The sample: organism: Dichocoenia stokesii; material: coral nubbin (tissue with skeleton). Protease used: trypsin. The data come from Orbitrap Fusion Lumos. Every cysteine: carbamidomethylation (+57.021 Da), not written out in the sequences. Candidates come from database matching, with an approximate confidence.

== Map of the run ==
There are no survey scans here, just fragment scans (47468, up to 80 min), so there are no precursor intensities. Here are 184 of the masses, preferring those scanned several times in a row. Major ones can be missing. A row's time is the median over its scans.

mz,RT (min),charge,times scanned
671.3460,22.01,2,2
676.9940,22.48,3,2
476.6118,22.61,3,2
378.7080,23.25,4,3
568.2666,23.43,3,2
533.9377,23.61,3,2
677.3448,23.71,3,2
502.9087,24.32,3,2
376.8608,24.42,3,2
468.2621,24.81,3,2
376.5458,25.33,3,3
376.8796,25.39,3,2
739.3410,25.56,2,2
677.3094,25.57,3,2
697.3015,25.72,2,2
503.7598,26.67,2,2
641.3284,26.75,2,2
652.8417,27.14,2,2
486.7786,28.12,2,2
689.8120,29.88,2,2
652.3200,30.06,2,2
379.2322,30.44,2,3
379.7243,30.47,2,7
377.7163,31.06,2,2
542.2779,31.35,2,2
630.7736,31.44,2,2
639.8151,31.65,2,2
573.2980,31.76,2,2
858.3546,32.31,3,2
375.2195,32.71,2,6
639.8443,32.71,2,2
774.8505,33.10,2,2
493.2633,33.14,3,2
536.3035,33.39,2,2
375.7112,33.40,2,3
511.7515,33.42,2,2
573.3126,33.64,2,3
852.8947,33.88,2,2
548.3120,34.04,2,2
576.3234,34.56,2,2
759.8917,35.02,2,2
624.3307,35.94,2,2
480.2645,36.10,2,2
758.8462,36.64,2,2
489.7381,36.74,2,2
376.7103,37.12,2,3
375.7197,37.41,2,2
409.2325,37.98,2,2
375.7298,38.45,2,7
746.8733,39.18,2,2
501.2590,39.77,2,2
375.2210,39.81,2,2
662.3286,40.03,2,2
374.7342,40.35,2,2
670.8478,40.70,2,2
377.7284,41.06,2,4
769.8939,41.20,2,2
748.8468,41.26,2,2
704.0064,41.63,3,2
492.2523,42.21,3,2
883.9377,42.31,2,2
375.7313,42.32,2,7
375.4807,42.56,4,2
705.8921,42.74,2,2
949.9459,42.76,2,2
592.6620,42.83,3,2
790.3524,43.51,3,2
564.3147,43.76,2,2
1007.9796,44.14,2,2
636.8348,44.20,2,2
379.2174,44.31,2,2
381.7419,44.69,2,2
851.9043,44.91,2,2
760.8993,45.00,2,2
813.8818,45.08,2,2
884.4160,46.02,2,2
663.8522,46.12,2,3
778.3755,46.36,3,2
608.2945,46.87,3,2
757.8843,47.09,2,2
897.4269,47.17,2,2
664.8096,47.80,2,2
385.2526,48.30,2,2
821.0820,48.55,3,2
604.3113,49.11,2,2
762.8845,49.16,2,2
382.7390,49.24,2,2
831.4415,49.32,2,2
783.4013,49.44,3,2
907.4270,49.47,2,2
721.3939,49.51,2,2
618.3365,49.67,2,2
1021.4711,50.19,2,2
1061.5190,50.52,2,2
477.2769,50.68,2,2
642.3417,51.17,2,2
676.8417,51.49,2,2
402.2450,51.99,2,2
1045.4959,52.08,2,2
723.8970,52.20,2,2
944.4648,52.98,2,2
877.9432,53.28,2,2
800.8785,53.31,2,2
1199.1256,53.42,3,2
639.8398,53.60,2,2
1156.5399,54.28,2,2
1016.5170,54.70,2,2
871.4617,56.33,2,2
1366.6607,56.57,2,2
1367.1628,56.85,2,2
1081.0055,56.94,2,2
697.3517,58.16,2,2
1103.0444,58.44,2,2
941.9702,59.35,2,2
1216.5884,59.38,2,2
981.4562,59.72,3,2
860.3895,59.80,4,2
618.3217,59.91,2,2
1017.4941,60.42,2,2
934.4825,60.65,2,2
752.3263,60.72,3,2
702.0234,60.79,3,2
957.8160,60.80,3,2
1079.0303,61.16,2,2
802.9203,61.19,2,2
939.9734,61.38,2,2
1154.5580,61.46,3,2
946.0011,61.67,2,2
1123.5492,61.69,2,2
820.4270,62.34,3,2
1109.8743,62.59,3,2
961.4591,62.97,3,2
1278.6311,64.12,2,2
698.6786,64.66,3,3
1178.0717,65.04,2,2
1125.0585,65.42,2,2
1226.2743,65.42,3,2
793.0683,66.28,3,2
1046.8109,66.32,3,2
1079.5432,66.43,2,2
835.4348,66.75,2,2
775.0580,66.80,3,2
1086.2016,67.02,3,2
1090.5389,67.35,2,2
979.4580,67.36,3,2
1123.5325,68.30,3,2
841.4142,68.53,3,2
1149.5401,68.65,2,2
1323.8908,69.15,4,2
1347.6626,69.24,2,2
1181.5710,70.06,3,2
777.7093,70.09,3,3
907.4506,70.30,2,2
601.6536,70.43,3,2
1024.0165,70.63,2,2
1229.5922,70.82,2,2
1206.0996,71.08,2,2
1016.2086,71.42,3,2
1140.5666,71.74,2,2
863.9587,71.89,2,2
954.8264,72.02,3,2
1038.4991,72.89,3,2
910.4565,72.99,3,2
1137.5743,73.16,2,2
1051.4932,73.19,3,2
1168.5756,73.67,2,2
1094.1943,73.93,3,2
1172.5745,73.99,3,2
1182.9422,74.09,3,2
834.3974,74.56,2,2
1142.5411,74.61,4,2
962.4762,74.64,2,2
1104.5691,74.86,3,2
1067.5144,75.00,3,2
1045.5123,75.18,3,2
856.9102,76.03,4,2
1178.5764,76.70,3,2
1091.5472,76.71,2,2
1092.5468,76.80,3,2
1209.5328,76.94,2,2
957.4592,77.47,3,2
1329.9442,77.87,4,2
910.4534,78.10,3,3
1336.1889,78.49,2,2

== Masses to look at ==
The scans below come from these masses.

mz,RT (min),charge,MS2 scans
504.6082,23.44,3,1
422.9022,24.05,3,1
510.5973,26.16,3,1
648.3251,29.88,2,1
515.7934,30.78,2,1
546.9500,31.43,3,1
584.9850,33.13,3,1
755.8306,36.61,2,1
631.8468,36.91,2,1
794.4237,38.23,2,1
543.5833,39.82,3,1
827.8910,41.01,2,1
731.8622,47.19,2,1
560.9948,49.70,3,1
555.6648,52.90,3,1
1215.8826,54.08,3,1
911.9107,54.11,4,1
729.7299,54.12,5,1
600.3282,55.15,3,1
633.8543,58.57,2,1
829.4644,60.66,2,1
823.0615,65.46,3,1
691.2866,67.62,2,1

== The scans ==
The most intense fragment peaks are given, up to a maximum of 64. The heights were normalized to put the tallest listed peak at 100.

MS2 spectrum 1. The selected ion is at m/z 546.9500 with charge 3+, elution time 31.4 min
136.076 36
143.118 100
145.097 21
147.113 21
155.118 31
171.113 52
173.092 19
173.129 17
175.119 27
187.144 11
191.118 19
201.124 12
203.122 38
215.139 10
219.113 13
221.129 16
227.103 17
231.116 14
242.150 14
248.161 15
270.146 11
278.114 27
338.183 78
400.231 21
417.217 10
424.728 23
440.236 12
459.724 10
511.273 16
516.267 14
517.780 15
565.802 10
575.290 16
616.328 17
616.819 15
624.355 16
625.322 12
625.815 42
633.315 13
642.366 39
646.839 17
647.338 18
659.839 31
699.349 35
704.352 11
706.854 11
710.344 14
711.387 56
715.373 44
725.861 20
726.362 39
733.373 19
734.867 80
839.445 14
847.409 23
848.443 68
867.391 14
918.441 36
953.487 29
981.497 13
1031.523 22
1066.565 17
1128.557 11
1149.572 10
Best hit: VMNPELNITAHQNR at M+2 [85%]
Ions assigned:
136.076 36 [n/a]
143.118 100 [n/a]
145.097 21 [n/a]
147.113 21 [n/a]
155.118 31 [n/a]
171.113 52 [n/a]
173.092 19 [n/a]
173.129 17 [n/a]
175.119 27 [y1]
187.144 11 [n/a]
191.118 19 [n/a]
201.124 12 [n/a]
203.122 38 [a2]
215.139 10 [n/a]
219.113 13 [n/a]
221.129 16 [n/a]
227.103 17 [n/a]
231.116 14 [b2]
242.150 14 [n/a]
248.161 15 [n/a]
270.146 11 [n/a]
278.114 27 [n/a]
338.183 78 [n/a]
400.231 21 [n/a]
417.217 10 [y3]
424.728 23 [n/a]
440.236 12 [n/a]
459.724 10 [n/a]
511.273 16 [n/a]
516.267 14 [n/a]
517.780 15 [n/a]
565.802 10 [n/a]
575.290 16 [n/a]
616.328 17 [n/a]
616.819 15 [n/a]
624.355 16 [n/a]
625.322 12 [y5]
625.815 42 [n/a]
633.315 13 [n/a]
642.366 39 [n/a]
646.839 17 [y11^2]
647.338 18 [y11^2 isotope]
659.839 31 [n/a]
699.349 35 [n/a]
704.352 11 [n/a]
706.854 11 [n/a]
710.344 14 [n/a]
711.387 56 [n/a]
715.373 44 [n/a]
725.861 20 [n/a]
726.362 39 [y6]
733.373 19 [n/a]
734.867 80 [n/a]
839.445 14 [y7]
847.409 23 [n/a]
848.443 68 [n/a]
867.391 14 [n/a]
918.441 36 [n/a]
953.487 29 [y8]
981.497 13 [n/a]
1031.523 22 [n/a]
1066.565 17 [y9]
1128.557 11 [n/a]
1149.572 10 [n/a]

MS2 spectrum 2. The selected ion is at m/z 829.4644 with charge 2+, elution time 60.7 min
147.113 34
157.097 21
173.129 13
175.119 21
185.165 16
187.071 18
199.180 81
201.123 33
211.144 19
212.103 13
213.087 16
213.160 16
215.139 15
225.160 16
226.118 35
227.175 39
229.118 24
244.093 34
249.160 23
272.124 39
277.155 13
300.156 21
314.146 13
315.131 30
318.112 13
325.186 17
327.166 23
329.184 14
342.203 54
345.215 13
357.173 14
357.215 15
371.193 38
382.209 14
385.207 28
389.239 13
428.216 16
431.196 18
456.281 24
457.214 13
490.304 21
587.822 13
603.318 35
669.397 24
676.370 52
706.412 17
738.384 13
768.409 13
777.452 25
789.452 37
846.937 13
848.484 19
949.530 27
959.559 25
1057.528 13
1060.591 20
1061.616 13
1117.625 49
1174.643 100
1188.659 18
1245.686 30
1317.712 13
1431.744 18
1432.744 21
Best hit: ILDAGAGTGIIGEMLVK [99%]
Ions assigned:
147.113 34 [y1]
157.097 21 [n/a]
173.129 13 [n/a]
175.119 21 [n/a]
185.165 16 [n/a]
187.071 18 [n/a]
199.180 81 [a2]
201.123 33 [n/a]
211.144 19 [n/a]
212.103 13 [n/a]
213.087 16 [n/a]
213.160 16 [n/a]
215.139 15 [n/a]
225.160 16 [n/a]
226.118 35 [n/a]
227.175 39 [b2]
229.118 24 [n/a]
244.093 34 [internal-DAG]
249.160 23 [n/a]
272.124 39 [n/a]
277.155 13 [n/a]
300.156 21 [internal-LDA]
314.146 13 [n/a]
315.131 30 [internal-DAGA]
318.112 13 [internal-GEM]
325.186 17 [n/a]
327.166 23 [n/a]
329.184 14 [internal-GTGI]
342.203 54 [b3]
345.215 13 [n/a]
357.173 14 [internal-LDAG]
357.215 15 [n/a]
371.193 38 [n/a]
382.209 14 [n/a]
385.207 28 [n/a]
389.239 13 [n/a]
428.216 16 [n/a]
431.196 18 [internal-IGEM]
456.281 24 [n/a]
457.214 13 [n/a]
490.304 21 [y4]
587.822 13 [n/a]
603.318 35 [n/a]
669.397 24 [n/a]
676.370 52 [y6]
706.412 17 [n/a]
738.384 13 [b9-H2O]
768.409 13 [n/a]
777.452 25 [n/a]
789.452 37 [y7]
846.937 13 [n/a]
848.484 19 [n/a]
949.530 27 [n/a]
959.559 25 [y9]
1057.528 13 [n/a]
1060.591 20 [n/a]
1061.616 13 [n/a]
1117.625 49 [y11]
1174.643 100 [n/a]
1188.659 18 [y12]
1245.686 30 [y13]
1317.712 13 [n/a]
1431.744 18 [y15]
1432.744 21 [y15 isotope]

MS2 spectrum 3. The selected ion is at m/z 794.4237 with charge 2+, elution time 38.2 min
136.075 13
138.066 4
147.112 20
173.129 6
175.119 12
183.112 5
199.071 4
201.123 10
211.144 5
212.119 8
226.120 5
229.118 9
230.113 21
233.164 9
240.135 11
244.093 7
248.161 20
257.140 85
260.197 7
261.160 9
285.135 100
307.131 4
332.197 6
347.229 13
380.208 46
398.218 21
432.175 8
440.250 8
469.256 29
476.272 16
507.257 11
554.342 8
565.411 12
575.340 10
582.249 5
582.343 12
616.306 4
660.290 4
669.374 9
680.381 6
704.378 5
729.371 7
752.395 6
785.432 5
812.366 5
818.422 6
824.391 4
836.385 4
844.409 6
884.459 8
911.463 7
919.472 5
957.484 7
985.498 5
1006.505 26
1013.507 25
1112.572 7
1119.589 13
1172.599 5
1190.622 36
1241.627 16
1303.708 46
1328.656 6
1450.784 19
Best hit: HFIALSTNEVEVTK [99%]
Ions assigned:
136.075 13 [n/a]
138.066 4 [n/a]
147.112 20 [y1]
173.129 6 [internal-LS-CO]
175.119 12 [n/a]
183.112 5 [internal-LS-H2O]
199.071 4 [n/a]
201.123 10 [internal-LS]
211.144 5 [n/a]
212.119 8 [n/a]
226.120 5 [n/a]
229.118 9 [internal-EV]
230.113 21 [n/a]
233.164 9 [internal-FI-CO]
240.135 11 [n/a]
244.093 7 [internal-NE]
248.161 20 [y2]
257.140 85 [a2]
260.197 7 [n/a]
261.160 9 [internal-FI]
285.135 100 [b2]
307.131 4 [n/a]
332.197 6 [internal-FIA]
347.229 13 [y3]
380.208 46 [b3-H2O]
398.218 21 [b3]
432.175 8 [internal-STNE]
440.250 8 [n/a]
469.256 29 [b4]
476.272 16 [y4]
507.257 11 [b9^2]
554.342 8 [a5]
565.411 12 [n/a]
575.340 10 [y5]
582.249 5 [n/a]
582.343 12 [b5]
616.306 4 [n/a]
660.290 4 [n/a]
669.374 9 [b6]
680.381 6 [n/a]
704.378 5 [y6]
729.371 7 [n/a]
752.395 6 [n/a]
785.432 5 [n/a]
812.366 5 [n/a]
818.422 6 [y7]
824.391 4 [n/a]
836.385 4 [n/a]
844.409 6 [n/a]
884.459 8 [b8]
911.463 7 [n/a]
919.472 5 [y8]
957.484 7 [n/a]
985.498 5 [n/a]
1006.505 26 [y9]
1013.507 25 [b9]
1112.572 7 [b10]
1119.589 13 [y10]
1172.599 5 [n/a]
1190.622 36 [y11]
1241.627 16 [b11]
1303.708 46 [y12]
1328.656 6 [n/a]
1450.784 19 [y13]

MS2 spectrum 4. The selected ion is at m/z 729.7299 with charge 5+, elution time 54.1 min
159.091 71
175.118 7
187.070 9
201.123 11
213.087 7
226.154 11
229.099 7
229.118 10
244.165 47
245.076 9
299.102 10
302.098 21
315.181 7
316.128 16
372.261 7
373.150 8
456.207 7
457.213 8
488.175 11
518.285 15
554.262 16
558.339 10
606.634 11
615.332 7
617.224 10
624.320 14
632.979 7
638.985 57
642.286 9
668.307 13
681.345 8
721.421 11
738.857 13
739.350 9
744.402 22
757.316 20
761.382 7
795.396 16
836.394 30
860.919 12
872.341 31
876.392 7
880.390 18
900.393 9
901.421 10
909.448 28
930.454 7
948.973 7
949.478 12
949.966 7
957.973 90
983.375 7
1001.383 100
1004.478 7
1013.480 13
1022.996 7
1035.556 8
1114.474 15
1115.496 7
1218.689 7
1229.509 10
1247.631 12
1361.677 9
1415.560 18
Best hit: KPDDWDDEIDGEWEPPMIDNPDYKGEWKPK [99%]
Ions assigned:
159.091 71 [Imm-W]
175.118 7 [n/a]
187.070 9 [internal-GE]
201.123 11 [internal-ID-CO]
213.087 7 [internal-PD]
226.154 11 [b2]
229.099 7 [internal-PM]
229.118 10 [internal-ID]
244.165 47 [y2]
245.076 9 [internal-DE]
299.102 10 [n/a]
302.098 21 [internal-DGE]
315.181 7 [internal-WK]
316.128 16 [internal-EW]
372.261 7 [y3]
373.150 8 [internal-GEW]
456.207 7 [b4]
457.213 8 [internal-PMID]
488.175 11 [internal-DGEW]
518.285 15 [y8^2]
554.262 16 [internal-PPMID]
558.339 10 [y4]
606.634 11 [y15^3]
615.332 7 [n/a]
617.224 10 [n/a]
624.320 14 [y10^2]
632.979 7 [n/a]
638.985 57 [y16^3]
642.286 9 [b5]
668.307 13 [internal-PPMIDN]
681.345 8 [y11^2]
721.421 11 [n/a]
738.857 13 [y12^2]
739.350 9 [n/a]
744.402 22 [y6]
757.316 20 [b6]
761.382 7 [n/a]
795.396 16 [y13^2]
836.394 30 [n/a]
860.919 12 [y14^2]
872.341 31 [b7]
876.392 7 [n/a]
880.390 18 [n/a]
900.393 9 [n/a]
901.421 10 [n/a]
909.448 28 [y15^2]
930.454 7 [n/a]
948.973 7 [y16-H2O^2]
949.478 12 [y16-H2O^2 isotope]
949.966 7 [n/a]
957.973 90 [y16^2]
983.375 7 [b8-H2O]
1001.383 100 [b8]
1004.478 7 [n/a]
1013.480 13 [y17-H2O^2]
1022.996 7 [n/a]
1035.556 8 [y8]
1114.474 15 [b9]
1115.496 7 [n/a]
1218.689 7 [n/a]
1229.509 10 [n/a]
1247.631 12 [y10]
1361.677 9 [y11]
1415.560 18 [b12]

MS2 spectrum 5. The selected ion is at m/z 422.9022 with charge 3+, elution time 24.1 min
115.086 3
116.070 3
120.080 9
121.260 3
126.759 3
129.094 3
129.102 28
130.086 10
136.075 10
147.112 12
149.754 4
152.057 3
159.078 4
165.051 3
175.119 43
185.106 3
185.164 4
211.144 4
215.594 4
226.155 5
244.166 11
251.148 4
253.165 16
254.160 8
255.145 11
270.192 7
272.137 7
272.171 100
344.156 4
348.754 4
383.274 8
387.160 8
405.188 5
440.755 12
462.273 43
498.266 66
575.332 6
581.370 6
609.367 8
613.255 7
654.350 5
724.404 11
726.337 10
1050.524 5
Best hit: IRLPEDRDPR [95%]
Ions assigned:
115.086 3 [n/a]
116.070 3 [n/a]
120.080 9 [n/a]
121.260 3 [n/a]
126.759 3 [n/a]
129.094 3 [n/a]
129.102 28 [n/a]
130.086 10 [n/a]
136.075 10 [n/a]
147.112 12 [n/a]
149.754 4 [n/a]
152.057 3 [n/a]
159.078 4 [n/a]
165.051 3 [n/a]
175.119 43 [y1]
185.106 3 [n/a]
185.164 4 [n/a]
211.144 4 [internal-LP]
215.594 4 [n/a]
226.155 5 [n/a]
244.166 11 [n/a]
251.148 4 [n/a]
253.165 16 [b2-NH3]
254.160 8 [y2-H2O]
255.145 11 [y2-NH3]
270.192 7 [b2]
272.137 7 [internal-DR]
272.171 100 [y2]
344.156 4 [n/a]
348.754 4 [n/a]
383.274 8 [b3]
387.160 8 [internal-DRD]
405.188 5 [n/a]
440.755 12 [b7^2]
462.273 43 [n/a]
498.266 66 [b8^2]
575.332 6 [n/a]
581.370 6 [n/a]
609.367 8 [b5]
613.255 7 [internal-PEDRD]
654.350 5 [n/a]
724.404 11 [b6]
726.337 10 [n/a]
1050.524 5 [n/a]

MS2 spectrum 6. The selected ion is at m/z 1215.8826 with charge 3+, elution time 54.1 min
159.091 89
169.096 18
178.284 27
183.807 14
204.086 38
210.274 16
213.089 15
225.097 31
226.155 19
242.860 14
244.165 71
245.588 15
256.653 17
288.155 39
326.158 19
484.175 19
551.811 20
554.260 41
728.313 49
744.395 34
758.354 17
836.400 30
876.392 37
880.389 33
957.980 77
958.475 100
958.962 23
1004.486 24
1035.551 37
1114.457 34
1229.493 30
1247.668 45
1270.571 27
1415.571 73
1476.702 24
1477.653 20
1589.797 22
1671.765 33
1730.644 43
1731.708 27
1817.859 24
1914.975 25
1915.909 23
Best hit: KPDDWDDEIDGEWEPPMIDNPDYKGEWKPK at M+1 [90%]
Ions assigned:
159.091 89 [Imm-W]
169.096 18 [n/a]
178.284 27 [n/a]
183.807 14 [n/a]
204.086 38 [n/a]
210.274 16 [n/a]
213.089 15 [n/a]
225.097 31 [n/a]
226.155 19 [b2]
242.860 14 [n/a]
244.165 71 [y2]
245.588 15 [n/a]
256.653 17 [n/a]
288.155 39 [n/a]
326.158 19 [n/a]
484.175 19 [n/a]
551.811 20 [n/a]
554.260 41 [internal-PPMID]
728.313 49 [n/a]
744.395 34 [y6]
758.354 17 [n/a]
836.400 30 [n/a]
876.392 37 [n/a]
880.389 33 [n/a]
957.980 77 [y16^2]
958.475 100 [y16^2 isotope]
958.962 23 [n/a]
1004.486 24 [n/a]
1035.551 37 [y8]
1114.457 34 [b9]
1229.493 30 [b10]
1247.668 45 [n/a]
1270.571 27 [n/a]
1415.571 73 [b12]
1476.702 24 [y12]
1477.653 20 [n/a]
1589.797 22 [y13]
1671.765 33 [n/a]
1730.644 43 [n/a]
1731.708 27 [n/a]
1817.859 24 [y15]
1914.975 25 [y16]
1915.909 23 [n/a]

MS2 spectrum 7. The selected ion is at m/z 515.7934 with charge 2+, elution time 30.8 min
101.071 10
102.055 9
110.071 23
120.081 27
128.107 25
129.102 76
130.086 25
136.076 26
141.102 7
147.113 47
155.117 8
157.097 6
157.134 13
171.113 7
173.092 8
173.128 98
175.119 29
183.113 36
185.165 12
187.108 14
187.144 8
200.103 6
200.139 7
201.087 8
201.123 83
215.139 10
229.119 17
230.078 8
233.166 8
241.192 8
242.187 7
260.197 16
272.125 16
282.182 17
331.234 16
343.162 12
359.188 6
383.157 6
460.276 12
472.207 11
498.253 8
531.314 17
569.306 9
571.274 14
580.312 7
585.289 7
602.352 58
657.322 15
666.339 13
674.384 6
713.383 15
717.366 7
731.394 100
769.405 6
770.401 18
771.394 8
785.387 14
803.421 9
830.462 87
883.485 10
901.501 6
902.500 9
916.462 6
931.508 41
Best hit: VTVEAAEAIK [99%]
Ions assigned:
101.071 10 [n/a]
102.055 9 [Imm-E]
110.071 23 [n/a]
120.081 27 [n/a]
128.107 25 [n/a]
129.102 76 [y1-H2O]
130.086 25 [y1-NH3]
136.076 26 [n/a]
141.102 7 [n/a]
147.113 47 [y1]
155.117 8 [n/a]
157.097 6 [n/a]
157.134 13 [n/a]
171.113 7 [n/a]
173.092 8 [internal-EA-CO]
173.128 98 [a2]
175.119 29 [n/a]
183.113 36 [b2-H2O]
185.165 12 [n/a]
187.108 14 [n/a]
187.144 8 [n/a]
200.103 6 [n/a]
200.139 7 [n/a]
201.087 8 [internal-EA]
201.123 83 [b2]
215.139 10 [n/a]
229.119 17 [internal-VE]
230.078 8 [n/a]
233.166 8 [n/a]
241.192 8 [n/a]
242.187 7 [y2-H2O]
260.197 16 [y2]
272.125 16 [internal-EAA]
282.182 17 [b3-H2O]
331.234 16 [y3]
343.162 12 [internal-AAEA]
359.188 6 [n/a]
383.157 6 [n/a]
460.276 12 [y4]
472.207 11 [n/a]
498.253 8 [n/a]
531.314 17 [y5]
569.306 9 [n/a]
571.274 14 [n/a]
580.312 7 [n/a]
585.289 7 [n/a]
602.352 58 [y6]
657.322 15 [n/a]
666.339 13 [n/a]
674.384 6 [n/a]
713.383 15 [y7-H2O]
717.366 7 [n/a]
731.394 100 [y7]
769.405 6 [n/a]
770.401 18 [n/a]
771.394 8 [b8]
785.387 14 [n/a]
803.421 9 [n/a]
830.462 87 [y8]
883.485 10 [n/a]
901.501 6 [n/a]
902.500 9 [n/a]
916.462 6 [n/a]
931.508 41 [y9]

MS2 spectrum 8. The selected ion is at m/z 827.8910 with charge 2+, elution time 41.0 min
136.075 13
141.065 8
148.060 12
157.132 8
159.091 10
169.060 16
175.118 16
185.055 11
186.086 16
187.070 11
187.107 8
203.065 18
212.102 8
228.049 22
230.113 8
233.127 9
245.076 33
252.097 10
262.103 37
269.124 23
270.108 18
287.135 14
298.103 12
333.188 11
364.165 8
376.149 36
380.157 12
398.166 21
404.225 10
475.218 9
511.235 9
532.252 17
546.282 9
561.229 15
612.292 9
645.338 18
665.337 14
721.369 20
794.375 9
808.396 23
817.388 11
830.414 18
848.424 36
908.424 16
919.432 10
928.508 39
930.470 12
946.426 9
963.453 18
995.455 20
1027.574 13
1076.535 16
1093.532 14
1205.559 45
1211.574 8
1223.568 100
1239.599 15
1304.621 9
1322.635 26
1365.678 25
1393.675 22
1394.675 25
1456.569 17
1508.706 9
Best hit: EGTQYLRPYDVANE [99%]
Ions assigned:
136.075 13 [Imm-Y]
141.065 8 [n/a]
148.060 12 [y1]
157.132 8 [n/a]
159.091 10 [n/a]
169.060 16 [b2-H2O]
175.118 16 [n/a]
185.055 11 [n/a]
186.086 16 [internal-AN]
187.070 11 [b2]
187.107 8 [n/a]
203.065 18 [n/a]
212.102 8 [internal-TQ-H2O]
228.049 22 [n/a]
230.113 8 [internal-TQ]
233.127 9 [n/a]
245.076 33 [y2-NH3]
252.097 10 [n/a]
262.103 37 [y2]
269.124 23 [internal-GTQ-H2O]
270.108 18 [b3-H2O]
287.135 14 [internal-GTQ]
298.103 12 [n/a]
333.188 11 [n/a]
364.165 8 [n/a]
376.149 36 [internal-PYD]
380.157 12 [n/a]
398.166 21 [b4-H2O]
404.225 10 [n/a]
475.218 9 [internal-PYDV]
511.235 9 [n/a]
532.252 17 [internal-RPYD]
546.282 9 [n/a]
561.229 15 [b5-H2O]
612.292 9 [b10^2]
645.338 18 [n/a]
665.337 14 [n/a]
721.369 20 [n/a]
794.375 9 [n/a]
808.396 23 [n/a]
817.388 11 [n/a]
830.414 18 [b7-H2O]
848.424 36 [b7]
908.424 16 [n/a]
919.432 10 [n/a]
928.508 39 [n/a]
930.470 12 [n/a]
946.426 9 [y8-NH3]
963.453 18 [y8]
995.455 20 [n/a]
1027.574 13 [n/a]
1076.535 16 [y9]
1093.532 14 [n/a]
1205.559 45 [b10-H2O]
1211.574 8 [n/a]
1223.568 100 [b10]
1239.599 15 [y10]
1304.621 9 [b11-H2O]
1322.635 26 [b11]
1365.678 25 [a12]
1393.675 22 [b12]
1394.675 25 [b12 isotope]
1456.569 17 [n/a]
1508.706 9 [y13-NH3]

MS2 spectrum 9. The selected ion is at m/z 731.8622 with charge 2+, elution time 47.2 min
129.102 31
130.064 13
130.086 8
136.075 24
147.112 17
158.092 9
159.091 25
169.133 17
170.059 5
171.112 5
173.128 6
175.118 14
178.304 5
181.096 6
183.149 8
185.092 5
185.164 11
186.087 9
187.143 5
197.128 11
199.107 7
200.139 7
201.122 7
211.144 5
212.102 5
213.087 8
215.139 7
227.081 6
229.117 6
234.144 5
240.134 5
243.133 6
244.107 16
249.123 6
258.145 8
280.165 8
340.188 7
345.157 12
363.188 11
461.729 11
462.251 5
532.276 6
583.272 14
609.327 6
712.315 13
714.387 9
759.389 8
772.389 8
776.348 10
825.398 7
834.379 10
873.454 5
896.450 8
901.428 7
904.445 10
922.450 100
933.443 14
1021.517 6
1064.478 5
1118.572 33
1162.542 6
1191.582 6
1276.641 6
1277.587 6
Best hit: WGTPVPLEGYTDK [99%]
Ions assigned:
129.102 31 [y1-H2O]
130.064 13 [n/a]
130.086 8 [y1-NH3]
136.075 24 [Imm-Y]
147.112 17 [y1]
158.092 9 [n/a]
159.091 25 [Imm-W]
169.133 17 [internal-PV-CO]
170.059 5 [n/a]
171.112 5 [internal-TP-CO]
173.128 6 [n/a]
175.118 14 [n/a]
178.304 5 [n/a]
181.096 6 [internal-TP-H2O]
183.149 8 [internal-PL-CO]
185.092 5 [n/a]
185.164 11 [n/a]
186.087 9 [n/a]
187.143 5 [n/a]
197.128 11 [internal-PV]
199.107 7 [internal-TP]
200.139 7 [n/a]
201.122 7 [n/a]
211.144 5 [internal-PL]
212.102 5 [n/a]
213.087 8 [n/a]
215.139 7 [internal-LE-CO]
227.081 6 [n/a]
229.117 6 [n/a]
234.144 5 [n/a]
240.134 5 [n/a]
243.133 6 [internal-LE]
244.107 16 [b2]
249.123 6 [n/a]
258.145 8 [n/a]
280.165 8 [n/a]
340.188 7 [internal-PLE]
345.157 12 [b3]
363.188 11 [y3]
461.729 11 [y8^2]
462.251 5 [n/a]
532.276 6 [n/a]
583.272 14 [y5]
609.327 6 [n/a]
712.315 13 [y6]
714.387 9 [n/a]
759.389 8 [n/a]
772.389 8 [n/a]
776.348 10 [n/a]
825.398 7 [y7]
834.379 10 [n/a]
873.454 5 [n/a]
896.450 8 [n/a]
901.428 7 [n/a]
904.445 10 [y8-H2O]
922.450 100 [y8]
933.443 14 [n/a]
1021.517 6 [y9]
1064.478 5 [n/a]
1118.572 33 [y10]
1162.542 6 [n/a]
1191.582 6 [n/a]
1276.641 6 [y12]
1277.587 6 [n/a]

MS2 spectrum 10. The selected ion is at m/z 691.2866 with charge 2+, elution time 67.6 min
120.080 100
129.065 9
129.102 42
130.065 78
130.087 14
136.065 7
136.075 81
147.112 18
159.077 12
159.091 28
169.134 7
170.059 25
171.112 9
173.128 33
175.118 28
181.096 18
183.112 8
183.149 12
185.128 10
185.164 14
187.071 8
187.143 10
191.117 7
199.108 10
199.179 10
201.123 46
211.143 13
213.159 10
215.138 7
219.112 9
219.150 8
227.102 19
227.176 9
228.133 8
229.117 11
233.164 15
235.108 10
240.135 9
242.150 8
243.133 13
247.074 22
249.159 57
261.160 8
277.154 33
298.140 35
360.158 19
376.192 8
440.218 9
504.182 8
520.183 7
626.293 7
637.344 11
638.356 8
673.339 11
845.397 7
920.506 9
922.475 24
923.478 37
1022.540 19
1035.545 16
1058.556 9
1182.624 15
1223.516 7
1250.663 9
Best hit: no reliable match

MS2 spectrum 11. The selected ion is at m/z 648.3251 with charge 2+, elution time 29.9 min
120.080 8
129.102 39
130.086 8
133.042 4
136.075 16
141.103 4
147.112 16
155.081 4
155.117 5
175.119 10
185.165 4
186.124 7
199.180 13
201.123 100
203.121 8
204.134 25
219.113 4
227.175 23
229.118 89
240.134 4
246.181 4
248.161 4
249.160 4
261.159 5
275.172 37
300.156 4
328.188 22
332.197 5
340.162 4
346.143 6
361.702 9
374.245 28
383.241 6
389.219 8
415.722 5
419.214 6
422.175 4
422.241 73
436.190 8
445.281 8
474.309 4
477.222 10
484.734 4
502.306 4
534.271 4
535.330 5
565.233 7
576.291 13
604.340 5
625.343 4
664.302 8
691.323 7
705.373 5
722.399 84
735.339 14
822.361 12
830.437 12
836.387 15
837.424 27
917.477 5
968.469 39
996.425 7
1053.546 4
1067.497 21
Best hit: DLVMDPNQHVK [99%]
Ions assigned:
120.080 8 [n/a]
129.102 39 [y1-H2O]
130.086 8 [y1-NH3]
133.042 4 [n/a]
136.075 16 [n/a]
141.103 4 [n/a]
147.112 16 [y1]
155.081 4 [n/a]
155.117 5 [n/a]
175.119 10 [n/a]
185.165 4 [n/a]
186.124 7 [n/a]
199.180 13 [n/a]
201.123 100 [a2]
203.121 8 [n/a]
204.134 25 [n/a]
219.113 4 [n/a]
227.175 23 [n/a]
229.118 89 [b2]
240.134 4 [n/a]
246.181 4 [y2]
248.161 4 [n/a]
249.160 4 [n/a]
261.159 5 [n/a]
275.172 37 [n/a]
300.156 4 [n/a]
328.188 22 [b3]
332.197 5 [n/a]
340.162 4 [internal-PNQ]
346.143 6 [internal-VMD]
361.702 9 [y6^2]
374.245 28 [n/a]
383.241 6 [y3]
389.219 8 [n/a]
415.722 5 [n/a]
419.214 6 [y7^2]
422.175 4 [n/a]
422.241 73 [n/a]
436.190 8 [n/a]
445.281 8 [n/a]
474.309 4 [n/a]
477.222 10 [internal-PNQH]
484.734 4 [y8^2]
502.306 4 [n/a]
534.271 4 [y9^2]
535.330 5 [n/a]
565.233 7 [n/a]
576.291 13 [internal-PNQHV]
604.340 5 [n/a]
625.343 4 [y5]
664.302 8 [n/a]
691.323 7 [n/a]
705.373 5 [y6-NH3]
722.399 84 [y6]
735.339 14 [n/a]
822.361 12 [n/a]
830.437 12 [n/a]
836.387 15 [n/a]
837.424 27 [y7]
917.477 5 [n/a]
968.469 39 [y8]
996.425 7 [n/a]
1053.546 4 [n/a]
1067.497 21 [n/a]

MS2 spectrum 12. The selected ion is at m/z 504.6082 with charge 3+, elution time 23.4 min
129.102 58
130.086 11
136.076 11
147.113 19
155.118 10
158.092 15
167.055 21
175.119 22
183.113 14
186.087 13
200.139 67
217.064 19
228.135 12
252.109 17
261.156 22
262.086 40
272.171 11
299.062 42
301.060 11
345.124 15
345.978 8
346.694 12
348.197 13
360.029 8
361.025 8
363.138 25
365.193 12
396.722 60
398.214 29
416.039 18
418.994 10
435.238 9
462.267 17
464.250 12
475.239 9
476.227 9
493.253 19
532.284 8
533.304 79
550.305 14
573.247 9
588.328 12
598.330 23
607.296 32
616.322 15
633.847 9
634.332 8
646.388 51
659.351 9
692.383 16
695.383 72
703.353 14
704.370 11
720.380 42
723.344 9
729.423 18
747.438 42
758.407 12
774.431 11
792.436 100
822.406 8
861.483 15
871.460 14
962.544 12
Best hit: NLQGHGLPPSIHNK [99%]
Ions assigned:
129.102 58 [y1-H2O]
130.086 11 [y1-NH3]
136.076 11 [n/a]
147.113 19 [y1]
155.118 10 [n/a]
158.092 15 [internal-QG-CO]
167.055 21 [n/a]
175.119 22 [n/a]
183.113 14 [n/a]
186.087 13 [internal-QG]
200.139 67 [a2]
217.064 19 [n/a]
228.135 12 [b2]
252.109 17 [internal-HN]
261.156 22 [y2]
262.086 40 [n/a]
272.171 11 [n/a]
299.062 42 [n/a]
301.060 11 [n/a]
345.124 15 [n/a]
345.978 8 [n/a]
346.694 12 [n/a]
348.197 13 [y6^2]
360.029 8 [n/a]
361.025 8 [n/a]
363.138 25 [n/a]
365.193 12 [internal-IHN]
396.722 60 [y7^2]
398.214 29 [y3]
416.039 18 [n/a]
418.994 10 [n/a]
435.238 9 [internal-PSIH]
462.267 17 [n/a]
464.250 12 [n/a]
475.239 9 [n/a]
476.227 9 [n/a]
493.253 19 [n/a]
532.284 8 [n/a]
533.304 79 [n/a]
550.305 14 [y10^2]
573.247 9 [n/a]
588.328 12 [n/a]
598.330 23 [y5]
607.296 32 [b6]
616.322 15 [n/a]
633.847 9 [y12-H2O^2]
634.332 8 [y12-NH3^2]
646.388 51 [n/a]
659.351 9 [n/a]
692.383 16 [a7]
695.383 72 [y6]
703.353 14 [b7-NH3]
704.370 11 [n/a]
720.380 42 [b7]
723.344 9 [n/a]
729.423 18 [n/a]
747.438 42 [n/a]
758.407 12 [n/a]
774.431 11 [y7-H2O]
792.436 100 [y7]
822.406 8 [n/a]
861.483 15 [n/a]
871.460 14 [n/a]
962.544 12 [y9]

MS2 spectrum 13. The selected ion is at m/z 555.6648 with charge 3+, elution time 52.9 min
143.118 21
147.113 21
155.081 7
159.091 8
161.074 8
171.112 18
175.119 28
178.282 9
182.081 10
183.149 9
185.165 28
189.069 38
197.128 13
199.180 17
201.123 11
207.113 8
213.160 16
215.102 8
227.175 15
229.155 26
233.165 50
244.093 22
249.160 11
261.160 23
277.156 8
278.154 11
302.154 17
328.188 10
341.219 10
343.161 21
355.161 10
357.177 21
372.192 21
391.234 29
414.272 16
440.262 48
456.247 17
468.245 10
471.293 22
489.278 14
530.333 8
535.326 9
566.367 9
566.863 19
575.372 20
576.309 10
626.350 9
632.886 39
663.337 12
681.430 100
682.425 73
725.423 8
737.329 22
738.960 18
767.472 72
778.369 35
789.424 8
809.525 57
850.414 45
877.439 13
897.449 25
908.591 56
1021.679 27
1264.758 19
Best hit: MGLVDQLVKPLGPGLK [99%]
Ions assigned:
143.118 21 [internal-GL-CO]
147.113 21 [y1]
155.081 7 [internal-GP]
159.091 8 [n/a]
161.074 8 [a2]
171.112 18 [internal-GL]
175.119 28 [n/a]
178.282 9 [n/a]
182.081 10 [n/a]
183.149 9 [n/a]
185.165 28 [internal-LV-CO]
189.069 38 [b2]
197.128 13 [n/a]
199.180 17 [n/a]
201.123 11 [n/a]
207.113 8 [n/a]
213.160 16 [internal-LV]
215.102 8 [internal-VD]
227.175 15 [n/a]
229.155 26 [n/a]
233.165 50 [n/a]
244.093 22 [internal-DQ]
249.160 11 [n/a]
261.160 23 [n/a]
277.156 8 [n/a]
278.154 11 [n/a]
302.154 17 [b3]
328.188 10 [internal-LVD]
341.219 10 [y7^2]
343.161 21 [internal-VDQ]
355.161 10 [n/a]
357.177 21 [internal-DQL]
372.192 21 [n/a]
391.234 29 [n/a]
414.272 16 [y4]
440.262 48 [n/a]
456.247 17 [internal-LVDQ]
468.245 10 [n/a]
471.293 22 [y5]
489.278 14 [n/a]
530.333 8 [n/a]
535.326 9 [internal-PLGPGL]
566.367 9 [n/a]
566.863 19 [y11-NH3^2]
575.372 20 [y11^2]
576.309 10 [n/a]
626.350 9 [n/a]
632.886 39 [y12^2]
663.337 12 [n/a]
681.430 100 [y7]
682.425 73 [y13^2]
725.423 8 [n/a]
737.329 22 [n/a]
738.960 18 [y14^2]
767.472 72 [y15^2]
778.369 35 [n/a]
789.424 8 [n/a]
809.525 57 [y8]
850.414 45 [n/a]
877.439 13 [n/a]
897.449 25 [n/a]
908.591 56 [y9]
1021.679 27 [y10]
1264.758 19 [y12]

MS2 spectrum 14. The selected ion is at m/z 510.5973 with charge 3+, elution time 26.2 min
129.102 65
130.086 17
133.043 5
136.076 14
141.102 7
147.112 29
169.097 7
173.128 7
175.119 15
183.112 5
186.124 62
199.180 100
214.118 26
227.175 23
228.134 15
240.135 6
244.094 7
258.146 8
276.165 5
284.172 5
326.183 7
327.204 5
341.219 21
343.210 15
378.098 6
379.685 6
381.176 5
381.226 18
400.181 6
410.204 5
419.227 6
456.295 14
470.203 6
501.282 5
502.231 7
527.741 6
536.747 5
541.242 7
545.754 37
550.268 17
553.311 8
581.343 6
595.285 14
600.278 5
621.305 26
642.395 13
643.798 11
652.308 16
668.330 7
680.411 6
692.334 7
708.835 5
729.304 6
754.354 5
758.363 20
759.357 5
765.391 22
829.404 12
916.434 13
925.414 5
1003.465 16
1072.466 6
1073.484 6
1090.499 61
Best hit: IINVSSSAHAMGSQK [99%]
Ions assigned:
129.102 65 [y1-H2O]
130.086 17 [y1-NH3]
133.043 5 [n/a]
136.076 14 [n/a]
141.102 7 [n/a]
147.112 29 [y1]
169.097 7 [n/a]
173.128 7 [n/a]
175.119 15 [n/a]
183.112 5 [n/a]
186.124 62 [internal-NV-CO]
199.180 100 [a2]
214.118 26 [internal-NV]
227.175 23 [b2]
228.134 15 [internal-IN]
240.135 6 [n/a]
244.094 7 [n/a]
258.146 8 [y2-NH3]
276.165 5 [n/a]
284.172 5 [n/a]
326.183 7 [n/a]
327.204 5 [internal-INV]
341.219 21 [b3]
343.210 15 [n/a]
378.098 6 [n/a]
379.685 6 [y7^2]
381.176 5 [n/a]
381.226 18 [n/a]
400.181 6 [n/a]
410.204 5 [n/a]
419.227 6 [y4]
456.295 14 [n/a]
470.203 6 [n/a]
501.282 5 [n/a]
502.231 7 [y10^2]
527.741 6 [n/a]
536.747 5 [y11-H2O^2]
541.242 7 [n/a]
545.754 37 [y11^2]
550.268 17 [y5]
553.311 8 [n/a]
581.343 6 [n/a]
595.285 14 [y12^2]
600.278 5 [n/a]
621.305 26 [y6]
642.395 13 [n/a]
643.798 11 [y13-NH3^2]
652.308 16 [y13^2]
668.330 7 [n/a]
680.411 6 [n/a]
692.334 7 [b14^2]
708.835 5 [n/a]
729.304 6 [n/a]
754.354 5 [n/a]
758.363 20 [y7]
759.357 5 [n/a]
765.391 22 [parent^2]
829.404 12 [y8]
916.434 13 [y9]
925.414 5 [n/a]
1003.465 16 [y10]
1072.466 6 [n/a]
1073.484 6 [y11-NH3]
1090.499 61 [y11]

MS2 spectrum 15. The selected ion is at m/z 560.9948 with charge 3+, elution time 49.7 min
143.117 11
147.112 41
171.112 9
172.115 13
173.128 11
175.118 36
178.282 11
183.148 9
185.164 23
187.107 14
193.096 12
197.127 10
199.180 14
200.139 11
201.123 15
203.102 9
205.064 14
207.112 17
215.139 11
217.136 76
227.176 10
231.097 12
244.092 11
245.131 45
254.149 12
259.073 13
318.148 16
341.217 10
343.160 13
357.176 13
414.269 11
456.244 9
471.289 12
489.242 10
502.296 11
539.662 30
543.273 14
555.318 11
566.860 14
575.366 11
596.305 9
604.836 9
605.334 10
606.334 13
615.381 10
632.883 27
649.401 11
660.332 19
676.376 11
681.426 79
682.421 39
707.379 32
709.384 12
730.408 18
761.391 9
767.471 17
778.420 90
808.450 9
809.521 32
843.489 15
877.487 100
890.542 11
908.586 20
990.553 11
Compared with scan 13, this peptide measures about 15.99 Da heavier. Shared peaks include scan 13's y7, y7^2, y8, y9, y11^2, y12^2, y13^2 and y15^2. Shifted by that mass: scan 13's b2 to 205.064, b3 to 318.148.
Best hit: M(ox)GLVDQLVKPLGPGLK [99%]
Ions assigned:
143.117 11 [n/a]
147.112 41 [y1]
171.112 9 [n/a]
172.115 13 [n/a]
173.128 11 [n/a]
175.118 36 [n/a]
178.282 11 [n/a]
183.148 9 [n/a]
185.164 23 [n/a]
187.107 14 [n/a]
193.096 12 [n/a]
197.127 10 [n/a]
199.180 14 [n/a]
200.139 11 [n/a]
201.123 15 [n/a]
203.102 9 [n/a]
205.064 14 [b2]
207.112 17 [n/a]
215.139 11 [n/a]
217.136 76 [n/a]
227.176 10 [n/a]
231.097 12 [n/a]
244.092 11 [n/a]
245.131 45 [n/a]
254.149 12 [b3-CH4SO]
259.073 13 [n/a]
318.148 16 [b3]
341.217 10 [y7^2]
343.160 13 [internal-VDQ]
357.176 13 [internal-DQL]
414.269 11 [y4]
456.244 9 [internal-LVDQ]
471.289 12 [y5]
489.242 10 [n/a]
502.296 11 [n/a]
539.662 30 [parent-CH4SO^3]
543.273 14 [n/a]
555.318 11 [parent-NH3^3]
566.860 14 [y11-NH3^2]
575.366 11 [y11^2]
596.305 9 [b6-CH4SO]
604.836 9 [n/a]
605.334 10 [n/a]
606.334 13 [n/a]
615.381 10 [n/a]
632.883 27 [y12^2]
649.401 11 [n/a]
660.332 19 [n/a]
676.376 11 [n/a]
681.426 79 [y7]
682.421 39 [y13^2]
707.379 32 [n/a]
709.384 12 [b7-CH4SO]
730.408 18 [n/a]
761.391 9 [n/a]
767.471 17 [y15^2]
778.420 90 [n/a]
808.450 9 [b8-CH4SO]
809.521 32 [y8]
843.489 15 [n/a]
877.487 100 [n/a]
890.542 11 [n/a]
908.586 20 [y9]
990.553 11 [n/a]

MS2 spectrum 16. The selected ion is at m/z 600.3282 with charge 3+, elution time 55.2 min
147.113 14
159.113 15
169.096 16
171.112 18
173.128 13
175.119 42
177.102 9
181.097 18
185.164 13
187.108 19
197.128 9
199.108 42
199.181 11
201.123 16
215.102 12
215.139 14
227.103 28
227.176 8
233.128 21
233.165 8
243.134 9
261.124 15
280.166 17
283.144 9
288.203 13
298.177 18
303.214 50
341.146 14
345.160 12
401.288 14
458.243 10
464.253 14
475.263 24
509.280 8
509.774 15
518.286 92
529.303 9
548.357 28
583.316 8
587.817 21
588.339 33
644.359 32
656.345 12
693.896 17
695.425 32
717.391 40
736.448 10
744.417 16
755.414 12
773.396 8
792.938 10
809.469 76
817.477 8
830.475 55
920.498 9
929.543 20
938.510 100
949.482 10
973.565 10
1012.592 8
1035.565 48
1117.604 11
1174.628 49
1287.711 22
Best hit: none found

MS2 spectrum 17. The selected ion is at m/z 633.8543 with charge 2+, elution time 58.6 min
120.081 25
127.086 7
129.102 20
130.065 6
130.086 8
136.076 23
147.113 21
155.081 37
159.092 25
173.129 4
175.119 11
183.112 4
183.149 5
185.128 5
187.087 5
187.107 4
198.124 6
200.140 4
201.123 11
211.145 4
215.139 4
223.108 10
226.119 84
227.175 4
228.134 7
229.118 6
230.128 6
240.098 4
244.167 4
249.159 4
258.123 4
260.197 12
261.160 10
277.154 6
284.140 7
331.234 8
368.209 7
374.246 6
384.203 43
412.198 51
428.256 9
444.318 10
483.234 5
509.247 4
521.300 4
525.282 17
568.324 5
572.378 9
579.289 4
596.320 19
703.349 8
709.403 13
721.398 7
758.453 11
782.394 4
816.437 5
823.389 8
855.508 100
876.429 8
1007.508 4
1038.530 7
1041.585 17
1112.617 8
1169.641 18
Best hit: none found

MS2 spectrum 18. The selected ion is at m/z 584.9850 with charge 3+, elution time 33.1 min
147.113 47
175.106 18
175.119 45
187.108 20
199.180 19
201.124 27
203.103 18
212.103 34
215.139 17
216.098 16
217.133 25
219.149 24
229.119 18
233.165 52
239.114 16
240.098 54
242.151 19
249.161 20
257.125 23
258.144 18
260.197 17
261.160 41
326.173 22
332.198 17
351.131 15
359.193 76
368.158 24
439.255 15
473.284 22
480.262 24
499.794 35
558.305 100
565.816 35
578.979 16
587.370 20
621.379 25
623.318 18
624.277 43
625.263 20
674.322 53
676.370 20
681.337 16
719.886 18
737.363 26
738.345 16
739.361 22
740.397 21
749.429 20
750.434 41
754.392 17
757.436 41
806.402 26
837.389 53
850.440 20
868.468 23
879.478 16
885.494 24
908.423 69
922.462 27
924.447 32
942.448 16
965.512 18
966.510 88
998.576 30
Best hit: QQQQEILQAKPWQK [90%]
Ions assigned:
147.113 47 [y1]
175.106 18 [n/a]
175.119 45 [n/a]
187.108 20 [n/a]
199.180 19 [n/a]
201.124 27 [n/a]
203.103 18 [n/a]
212.103 34 [n/a]
215.139 17 [n/a]
216.098 16 [n/a]
217.133 25 [n/a]
219.149 24 [n/a]
229.119 18 [n/a]
233.165 52 [n/a]
239.114 16 [b2-H2O]
240.098 54 [b2-NH3]
242.151 19 [n/a]
249.161 20 [n/a]
257.125 23 [b2]
258.144 18 [y2-NH3]
260.197 17 [n/a]
261.160 41 [n/a]
326.173 22 [n/a]
332.198 17 [n/a]
351.131 15 [n/a]
359.193 76 [n/a]
368.158 24 [b3-NH3]
439.255 15 [n/a]
473.284 22 [n/a]
480.262 24 [n/a]
499.794 35 [y8^2]
558.305 100 [y4]
565.816 35 [n/a]
578.979 16 [parent-H2O^3]
587.370 20 [n/a]
621.379 25 [n/a]
623.318 18 [n/a]
624.277 43 [b5-H2O]
625.263 20 [b5-NH3]
674.322 53 [n/a]
676.370 20 [y11-NH3^2]
681.337 16 [n/a]
719.886 18 [n/a]
737.363 26 [b6-H2O]
738.345 16 [b6-NH3]
739.361 22 [n/a]
740.397 21 [n/a]
749.429 20 [n/a]
750.434 41 [n/a]
754.392 17 [n/a]
757.436 41 [y6]
806.402 26 [n/a]
837.389 53 [n/a]
850.440 20 [b7-H2O]
868.468 23 [n/a]
879.478 16 [n/a]
885.494 24 [y7]
908.423 69 [n/a]
922.462 27 [n/a]
924.447 32 [n/a]
942.448 16 [n/a]
965.512 18 [n/a]
966.510 88 [n/a]
998.576 30 [y8]

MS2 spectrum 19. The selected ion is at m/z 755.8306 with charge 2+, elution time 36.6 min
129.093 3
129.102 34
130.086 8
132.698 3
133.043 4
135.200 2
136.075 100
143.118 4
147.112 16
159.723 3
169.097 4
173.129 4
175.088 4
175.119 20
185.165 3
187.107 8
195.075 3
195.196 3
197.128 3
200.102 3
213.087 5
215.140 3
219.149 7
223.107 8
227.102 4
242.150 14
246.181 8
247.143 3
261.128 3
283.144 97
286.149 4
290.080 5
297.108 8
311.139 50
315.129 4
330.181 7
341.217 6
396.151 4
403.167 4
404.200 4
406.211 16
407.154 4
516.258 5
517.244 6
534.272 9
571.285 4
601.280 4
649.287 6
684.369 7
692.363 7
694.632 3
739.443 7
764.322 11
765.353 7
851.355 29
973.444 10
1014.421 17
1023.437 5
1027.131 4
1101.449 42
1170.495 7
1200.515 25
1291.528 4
Best hit: YFVSYSDDQCVK [99%]
Ions assigned:
129.093 3 [n/a]
129.102 34 [y1-H2O]
130.086 8 [y1-NH3]
132.698 3 [n/a]
133.043 4 [Imm-C(cam)]
135.200 2 [n/a]
136.075 100 [Imm-Y]
143.118 4 [n/a]
147.112 16 [y1]
159.723 3 [n/a]
169.097 4 [internal-VS-H2O]
173.129 4 [n/a]
175.088 4 [n/a]
175.119 20 [n/a]
185.165 3 [n/a]
187.107 8 [internal-VS]
195.075 3 [n/a]
195.196 3 [n/a]
197.128 3 [n/a]
200.102 3 [n/a]
213.087 5 [n/a]
215.140 3 [n/a]
219.149 7 [internal-FV-CO]
223.107 8 [n/a]
227.102 4 [n/a]
242.150 14 [n/a]
246.181 8 [y2]
247.143 3 [internal-FV]
261.128 3 [n/a]
283.144 97 [a2]
286.149 4 [n/a]
290.080 5 [n/a]
297.108 8 [n/a]
311.139 50 [b2]
315.129 4 [n/a]
330.181 7 [n/a]
341.217 6 [n/a]
396.151 4 [n/a]
403.167 4 [n/a]
404.200 4 [n/a]
406.211 16 [y3]
407.154 4 [n/a]
516.258 5 [y4-H2O]
517.244 6 [y4-NH3]
534.272 9 [y4]
571.285 4 [n/a]
601.280 4 [n/a]
649.287 6 [n/a]
684.369 7 [n/a]
692.363 7 [n/a]
694.632 3 [n/a]
739.443 7 [n/a]
764.322 11 [y6]
765.353 7 [n/a]
851.355 29 [y7]
973.444 10 [n/a]
1014.421 17 [y8]
1023.437 5 [n/a]
1027.131 4 [n/a]
1101.449 42 [y9]
1170.495 7 [n/a]
1200.515 25 [y10]
1291.528 4 [n/a]

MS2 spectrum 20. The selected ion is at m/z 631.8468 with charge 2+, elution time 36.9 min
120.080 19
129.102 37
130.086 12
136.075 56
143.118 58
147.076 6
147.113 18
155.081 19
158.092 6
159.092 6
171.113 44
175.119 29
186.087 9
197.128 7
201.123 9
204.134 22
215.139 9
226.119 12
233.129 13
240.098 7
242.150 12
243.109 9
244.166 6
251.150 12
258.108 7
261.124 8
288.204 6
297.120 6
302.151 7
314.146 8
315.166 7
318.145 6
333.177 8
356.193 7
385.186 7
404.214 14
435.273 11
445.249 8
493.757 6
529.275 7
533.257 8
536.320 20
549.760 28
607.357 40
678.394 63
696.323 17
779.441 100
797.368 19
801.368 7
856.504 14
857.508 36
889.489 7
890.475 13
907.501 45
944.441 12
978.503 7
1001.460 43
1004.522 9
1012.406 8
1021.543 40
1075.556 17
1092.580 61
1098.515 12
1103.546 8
Best hit: AVANQTAATFLR [99%]
Ions assigned:
120.080 19 [Imm-F]
129.102 37 [n/a]
130.086 12 [n/a]
136.075 56 [n/a]
143.118 58 [a2]
147.076 6 [n/a]
147.113 18 [n/a]
155.081 19 [n/a]
158.092 6 [y1-NH3]
159.092 6 [n/a]
171.113 44 [b2]
175.119 29 [y1]
186.087 9 [internal-AN]
197.128 7 [n/a]
201.123 9 [n/a]
204.134 22 [n/a]
215.139 9 [n/a]
226.119 12 [n/a]
233.129 13 [n/a]
240.098 7 [n/a]
242.150 12 [b3]
243.109 9 [internal-NQ]
244.166 6 [n/a]
251.150 12 [n/a]
258.108 7 [n/a]
261.124 8 [n/a]
288.204 6 [y2]
297.120 6 [n/a]
302.151 7 [n/a]
314.146 8 [internal-ANQ]
315.166 7 [n/a]
318.145 6 [n/a]
333.177 8 [n/a]
356.193 7 [b4]
385.186 7 [n/a]
404.214 14 [n/a]
435.273 11 [y3]
445.249 8 [y8-H2O^2]
493.757 6 [n/a]
529.275 7 [n/a]
533.257 8 [n/a]
536.320 20 [y4]
549.760 28 [n/a]
607.357 40 [y5]
678.394 63 [y6]
696.323 17 [n/a]
779.441 100 [y7]
797.368 19 [n/a]
801.368 7 [n/a]
856.504 14 [n/a]
857.508 36 [n/a]
889.489 7 [y8-H2O]
890.475 13 [y8-NH3]
907.501 45 [y8]
944.441 12 [n/a]
978.503 7 [n/a]
1001.460 43 [n/a]
1004.522 9 [y9-NH3]
1012.406 8 [n/a]
1021.543 40 [y9]
1075.556 17 [y10-NH3]
1092.580 61 [y10]
1098.515 12 [n/a]
1103.546 8 [n/a]

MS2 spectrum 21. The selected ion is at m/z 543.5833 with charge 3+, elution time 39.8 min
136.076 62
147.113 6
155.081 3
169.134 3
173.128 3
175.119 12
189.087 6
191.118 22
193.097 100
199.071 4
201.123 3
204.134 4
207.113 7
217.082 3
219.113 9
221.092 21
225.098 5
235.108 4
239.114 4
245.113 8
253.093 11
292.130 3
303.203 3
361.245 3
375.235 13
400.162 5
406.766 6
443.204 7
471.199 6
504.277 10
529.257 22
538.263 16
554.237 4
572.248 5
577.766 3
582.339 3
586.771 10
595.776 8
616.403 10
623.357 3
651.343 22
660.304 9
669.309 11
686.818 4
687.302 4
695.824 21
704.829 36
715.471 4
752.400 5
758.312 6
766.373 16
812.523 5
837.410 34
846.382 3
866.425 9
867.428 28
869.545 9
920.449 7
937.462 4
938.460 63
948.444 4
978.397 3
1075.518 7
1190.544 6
Best hit: GYAFN(deam)HTADFETVR [99%]
Ions assigned:
136.076 62 [Imm-Y]
147.113 6 [n/a]
155.081 3 [n/a]
169.134 3 [n/a]
173.128 3 [internal-TV-CO]
175.119 12 [y1]
189.087 6 [n/a]
191.118 22 [internal-AF-CO]
193.097 100 [a2]
199.071 4 [n/a]
201.123 3 [internal-TV]
204.134 4 [n/a]
207.113 7 [internal-YA-CO]
217.082 3 [n/a]
219.113 9 [internal-AF]
221.092 21 [b2]
225.098 5 [internal-N(deam)H-CO]
235.108 4 [internal-YA]
239.114 4 [internal-HT]
245.113 8 [n/a]
253.093 11 [internal-N(deam)H]
292.130 3 [b3]
303.203 3 [n/a]
361.245 3 [n/a]
375.235 13 [y3]
400.162 5 [internal-FN(deam)H]
406.766 6 [n/a]
443.204 7 [n/a]
471.199 6 [internal-AFN(deam)H]
504.277 10 [y4]
529.257 22 [y9-H2O^2]
538.263 16 [y9^2]
554.237 4 [n/a]
572.248 5 [n/a]
577.766 3 [n/a]
582.339 3 [n/a]
586.771 10 [y10-H2O^2]
595.776 8 [y10^2]
616.403 10 [n/a]
623.357 3 [n/a]
651.343 22 [y5]
660.304 9 [y11-H2O^2]
669.309 11 [y11^2]
686.818 4 [n/a]
687.302 4 [n/a]
695.824 21 [y12-H2O^2]
704.829 36 [y12^2]
715.471 4 [n/a]
752.400 5 [n/a]
758.312 6 [n/a]
766.373 16 [y6]
812.523 5 [n/a]
837.410 34 [y7]
846.382 3 [n/a]
866.425 9 [n/a]
867.428 28 [n/a]
869.545 9 [n/a]
920.449 7 [y8-H2O]
937.462 4 [n/a]
938.460 63 [y8]
948.444 4 [n/a]
978.397 3 [b9]
1075.518 7 [y9]
1190.544 6 [y10]

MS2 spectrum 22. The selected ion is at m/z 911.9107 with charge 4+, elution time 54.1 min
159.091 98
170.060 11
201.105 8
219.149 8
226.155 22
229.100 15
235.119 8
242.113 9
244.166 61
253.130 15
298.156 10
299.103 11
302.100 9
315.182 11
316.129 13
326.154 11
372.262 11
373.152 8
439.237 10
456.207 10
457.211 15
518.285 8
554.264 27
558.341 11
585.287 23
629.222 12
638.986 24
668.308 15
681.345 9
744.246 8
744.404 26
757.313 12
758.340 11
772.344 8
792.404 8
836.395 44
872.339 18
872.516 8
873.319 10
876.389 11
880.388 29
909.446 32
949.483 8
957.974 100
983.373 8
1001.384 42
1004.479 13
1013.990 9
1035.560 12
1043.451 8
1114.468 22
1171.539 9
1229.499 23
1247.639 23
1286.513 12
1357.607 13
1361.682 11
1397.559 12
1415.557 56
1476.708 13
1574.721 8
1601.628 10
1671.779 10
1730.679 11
Same neutral mass as scan 4, at another charge and at about the same time. Shared peaks include scan 4's y8, y8^2, y10, y11, y11^2, y15^2, y16^2 and y16^3.
Best hit: KPDDWDDEIDGEWEPPMIDNPDYKGEWKPK [99%]
Ions assigned:
159.091 98 [Imm-W]
170.060 11 [n/a]
201.105 8 [internal-PM-CO]
219.149 8 [n/a]
226.155 22 [b2]
229.100 15 [internal-PM]
235.119 8 [n/a]
242.113 9 [n/a]
244.166 61 [y2]
253.130 15 [n/a]
298.156 10 [n/a]
299.103 11 [n/a]
302.100 9 [internal-DGE]
315.182 11 [internal-WK]
316.129 13 [internal-EW]
326.154 11 [internal-PPM]
372.262 11 [y3]
373.152 8 [internal-GEW]
439.237 10 [internal-PPMI]
456.207 10 [b4]
457.211 15 [internal-PMID]
518.285 8 [y8^2]
554.264 27 [internal-PPMID]
558.341 11 [y4]
585.287 23 [n/a]
629.222 12 [internal-PDDWD]
638.986 24 [y16^3]
668.308 15 [internal-PPMIDN]
681.345 9 [y11^2]
744.246 8 [internal-PDDWDD]
744.404 26 [y6]
757.313 12 [b6]
758.340 11 [n/a]
772.344 8 [n/a]
792.404 8 [n/a]
836.395 44 [n/a]
872.339 18 [b7]
872.516 8 [n/a]
873.319 10 [n/a]
876.389 11 [n/a]
880.388 29 [n/a]
909.446 32 [y15^2]
949.483 8 [n/a]
957.974 100 [y16^2]
983.373 8 [b8-H2O]
1001.384 42 [b8]
1004.479 13 [n/a]
1013.990 9 [y17-NH3^2]
1035.560 12 [y8]
1043.451 8 [n/a]
1114.468 22 [b9]
1171.539 9 [y19-NH3^2]
1229.499 23 [b10]
1247.639 23 [y10]
1286.513 12 [b11]
1357.607 13 [n/a]
1361.682 11 [y11]
1397.559 12 [b12-H2O]
1415.557 56 [b12]
1476.708 13 [y12]
1574.721 8 [n/a]
1601.628 10 [b13]
1671.779 10 [n/a]
1730.679 11 [b14]

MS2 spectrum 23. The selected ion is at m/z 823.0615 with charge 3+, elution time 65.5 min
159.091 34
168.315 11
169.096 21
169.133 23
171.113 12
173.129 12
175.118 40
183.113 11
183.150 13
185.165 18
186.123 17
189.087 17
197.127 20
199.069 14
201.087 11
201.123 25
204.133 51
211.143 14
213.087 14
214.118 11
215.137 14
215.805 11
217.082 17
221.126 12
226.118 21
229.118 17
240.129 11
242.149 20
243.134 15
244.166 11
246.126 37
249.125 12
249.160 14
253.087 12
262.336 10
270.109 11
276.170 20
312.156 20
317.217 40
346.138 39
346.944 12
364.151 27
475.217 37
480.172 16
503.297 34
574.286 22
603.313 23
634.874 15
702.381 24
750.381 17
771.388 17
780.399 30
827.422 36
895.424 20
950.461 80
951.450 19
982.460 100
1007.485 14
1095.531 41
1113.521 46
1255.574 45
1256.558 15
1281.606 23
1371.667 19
Best hit: DTFFKPVDYVCISDNYWLGK [99%]
Ions assigned:
159.091 34 [Imm-W]
168.315 11 [n/a]
169.096 21 [n/a]
169.133 23 [internal-PV-CO]
171.113 12 [internal-LG]
173.129 12 [internal-IS-CO]
175.118 40 [n/a]
183.113 11 [internal-IS-H2O]
183.150 13 [n/a]
185.165 18 [n/a]
186.123 17 [y2-H2O]
189.087 17 [a2]
197.127 20 [internal-PV]
199.069 14 [b2-H2O]
201.087 11 [n/a]
201.123 25 [internal-IS]
204.133 51 [y2]
211.143 14 [n/a]
213.087 14 [n/a]
214.118 11 [n/a]
215.137 14 [n/a]
215.805 11 [n/a]
217.082 17 [b2]
221.126 12 [internal-TF-CO]
226.118 21 [n/a]
229.118 17 [n/a]
240.129 11 [n/a]
242.149 20 [n/a]
243.134 15 [n/a]
244.166 11 [n/a]
246.126 37 [n/a]
249.125 12 [internal-TF]
249.160 14 [n/a]
253.087 12 [n/a]
262.336 10 [n/a]
270.109 11 [n/a]
276.170 20 [internal-FK]
312.156 20 [internal-PVD]
317.217 40 [y3]
346.138 39 [b3-H2O]
346.944 12 [n/a]
364.151 27 [b3]
475.217 37 [internal-PVDY]
480.172 16 [internal-SDNY]
503.297 34 [y4]
574.286 22 [internal-PVDYV]
603.313 23 [n/a]
634.874 15 [n/a]
702.381 24 [n/a]
750.381 17 [n/a]
771.388 17 [n/a]
780.399 30 [y6]
827.422 36 [n/a]
895.424 20 [y7]
950.461 80 [b8]
951.450 19 [n/a]
982.460 100 [y8]
1007.485 14 [n/a]
1095.531 41 [y9]
1113.521 46 [b9]
1255.574 45 [y10]
1256.558 15 [n/a]
1281.606 23 [n/a]
1371.667 19 [n/a]

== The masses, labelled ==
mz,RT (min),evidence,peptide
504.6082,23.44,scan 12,NLQGHGLPPSIHNK
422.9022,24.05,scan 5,IRLPEDRDPR
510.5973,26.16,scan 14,IINVSSSAHAMGSQK
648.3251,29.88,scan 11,DLVMDPNQHVK
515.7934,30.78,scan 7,VTVEAAEAIK
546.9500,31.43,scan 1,VMNPELNITAHQNR at M+2
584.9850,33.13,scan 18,QQQQEILQAKPWQK
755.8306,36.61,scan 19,YFVSYSDDQCVK
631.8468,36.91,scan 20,AVANQTAATFLR
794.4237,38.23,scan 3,HFIALSTNEVEVTK
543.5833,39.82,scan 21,GYAFN(deam)HTADFETVR
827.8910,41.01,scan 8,EGTQYLRPYDVANE
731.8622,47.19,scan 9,WGTPVPLEGYTDK
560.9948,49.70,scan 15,M(ox)GLVDQLVKPLGPGLK
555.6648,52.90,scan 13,MGLVDQLVKPLGPGLK
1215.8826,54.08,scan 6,KPDDWDDEIDGEWEPPMIDNPDYKGEWKPK at M+1
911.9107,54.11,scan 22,KPDDWDDEIDGEWEPPMIDNPDYKGEWKPK
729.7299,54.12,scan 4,KPDDWDDEIDGEWEPPMIDNPDYKGEWKPK
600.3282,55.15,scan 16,unknown
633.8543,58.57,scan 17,unknown
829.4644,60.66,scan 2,ILDAGAGTGIIGEMLVK
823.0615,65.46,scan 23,DTFFKPVDYVCISDNYWLGK
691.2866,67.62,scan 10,unknown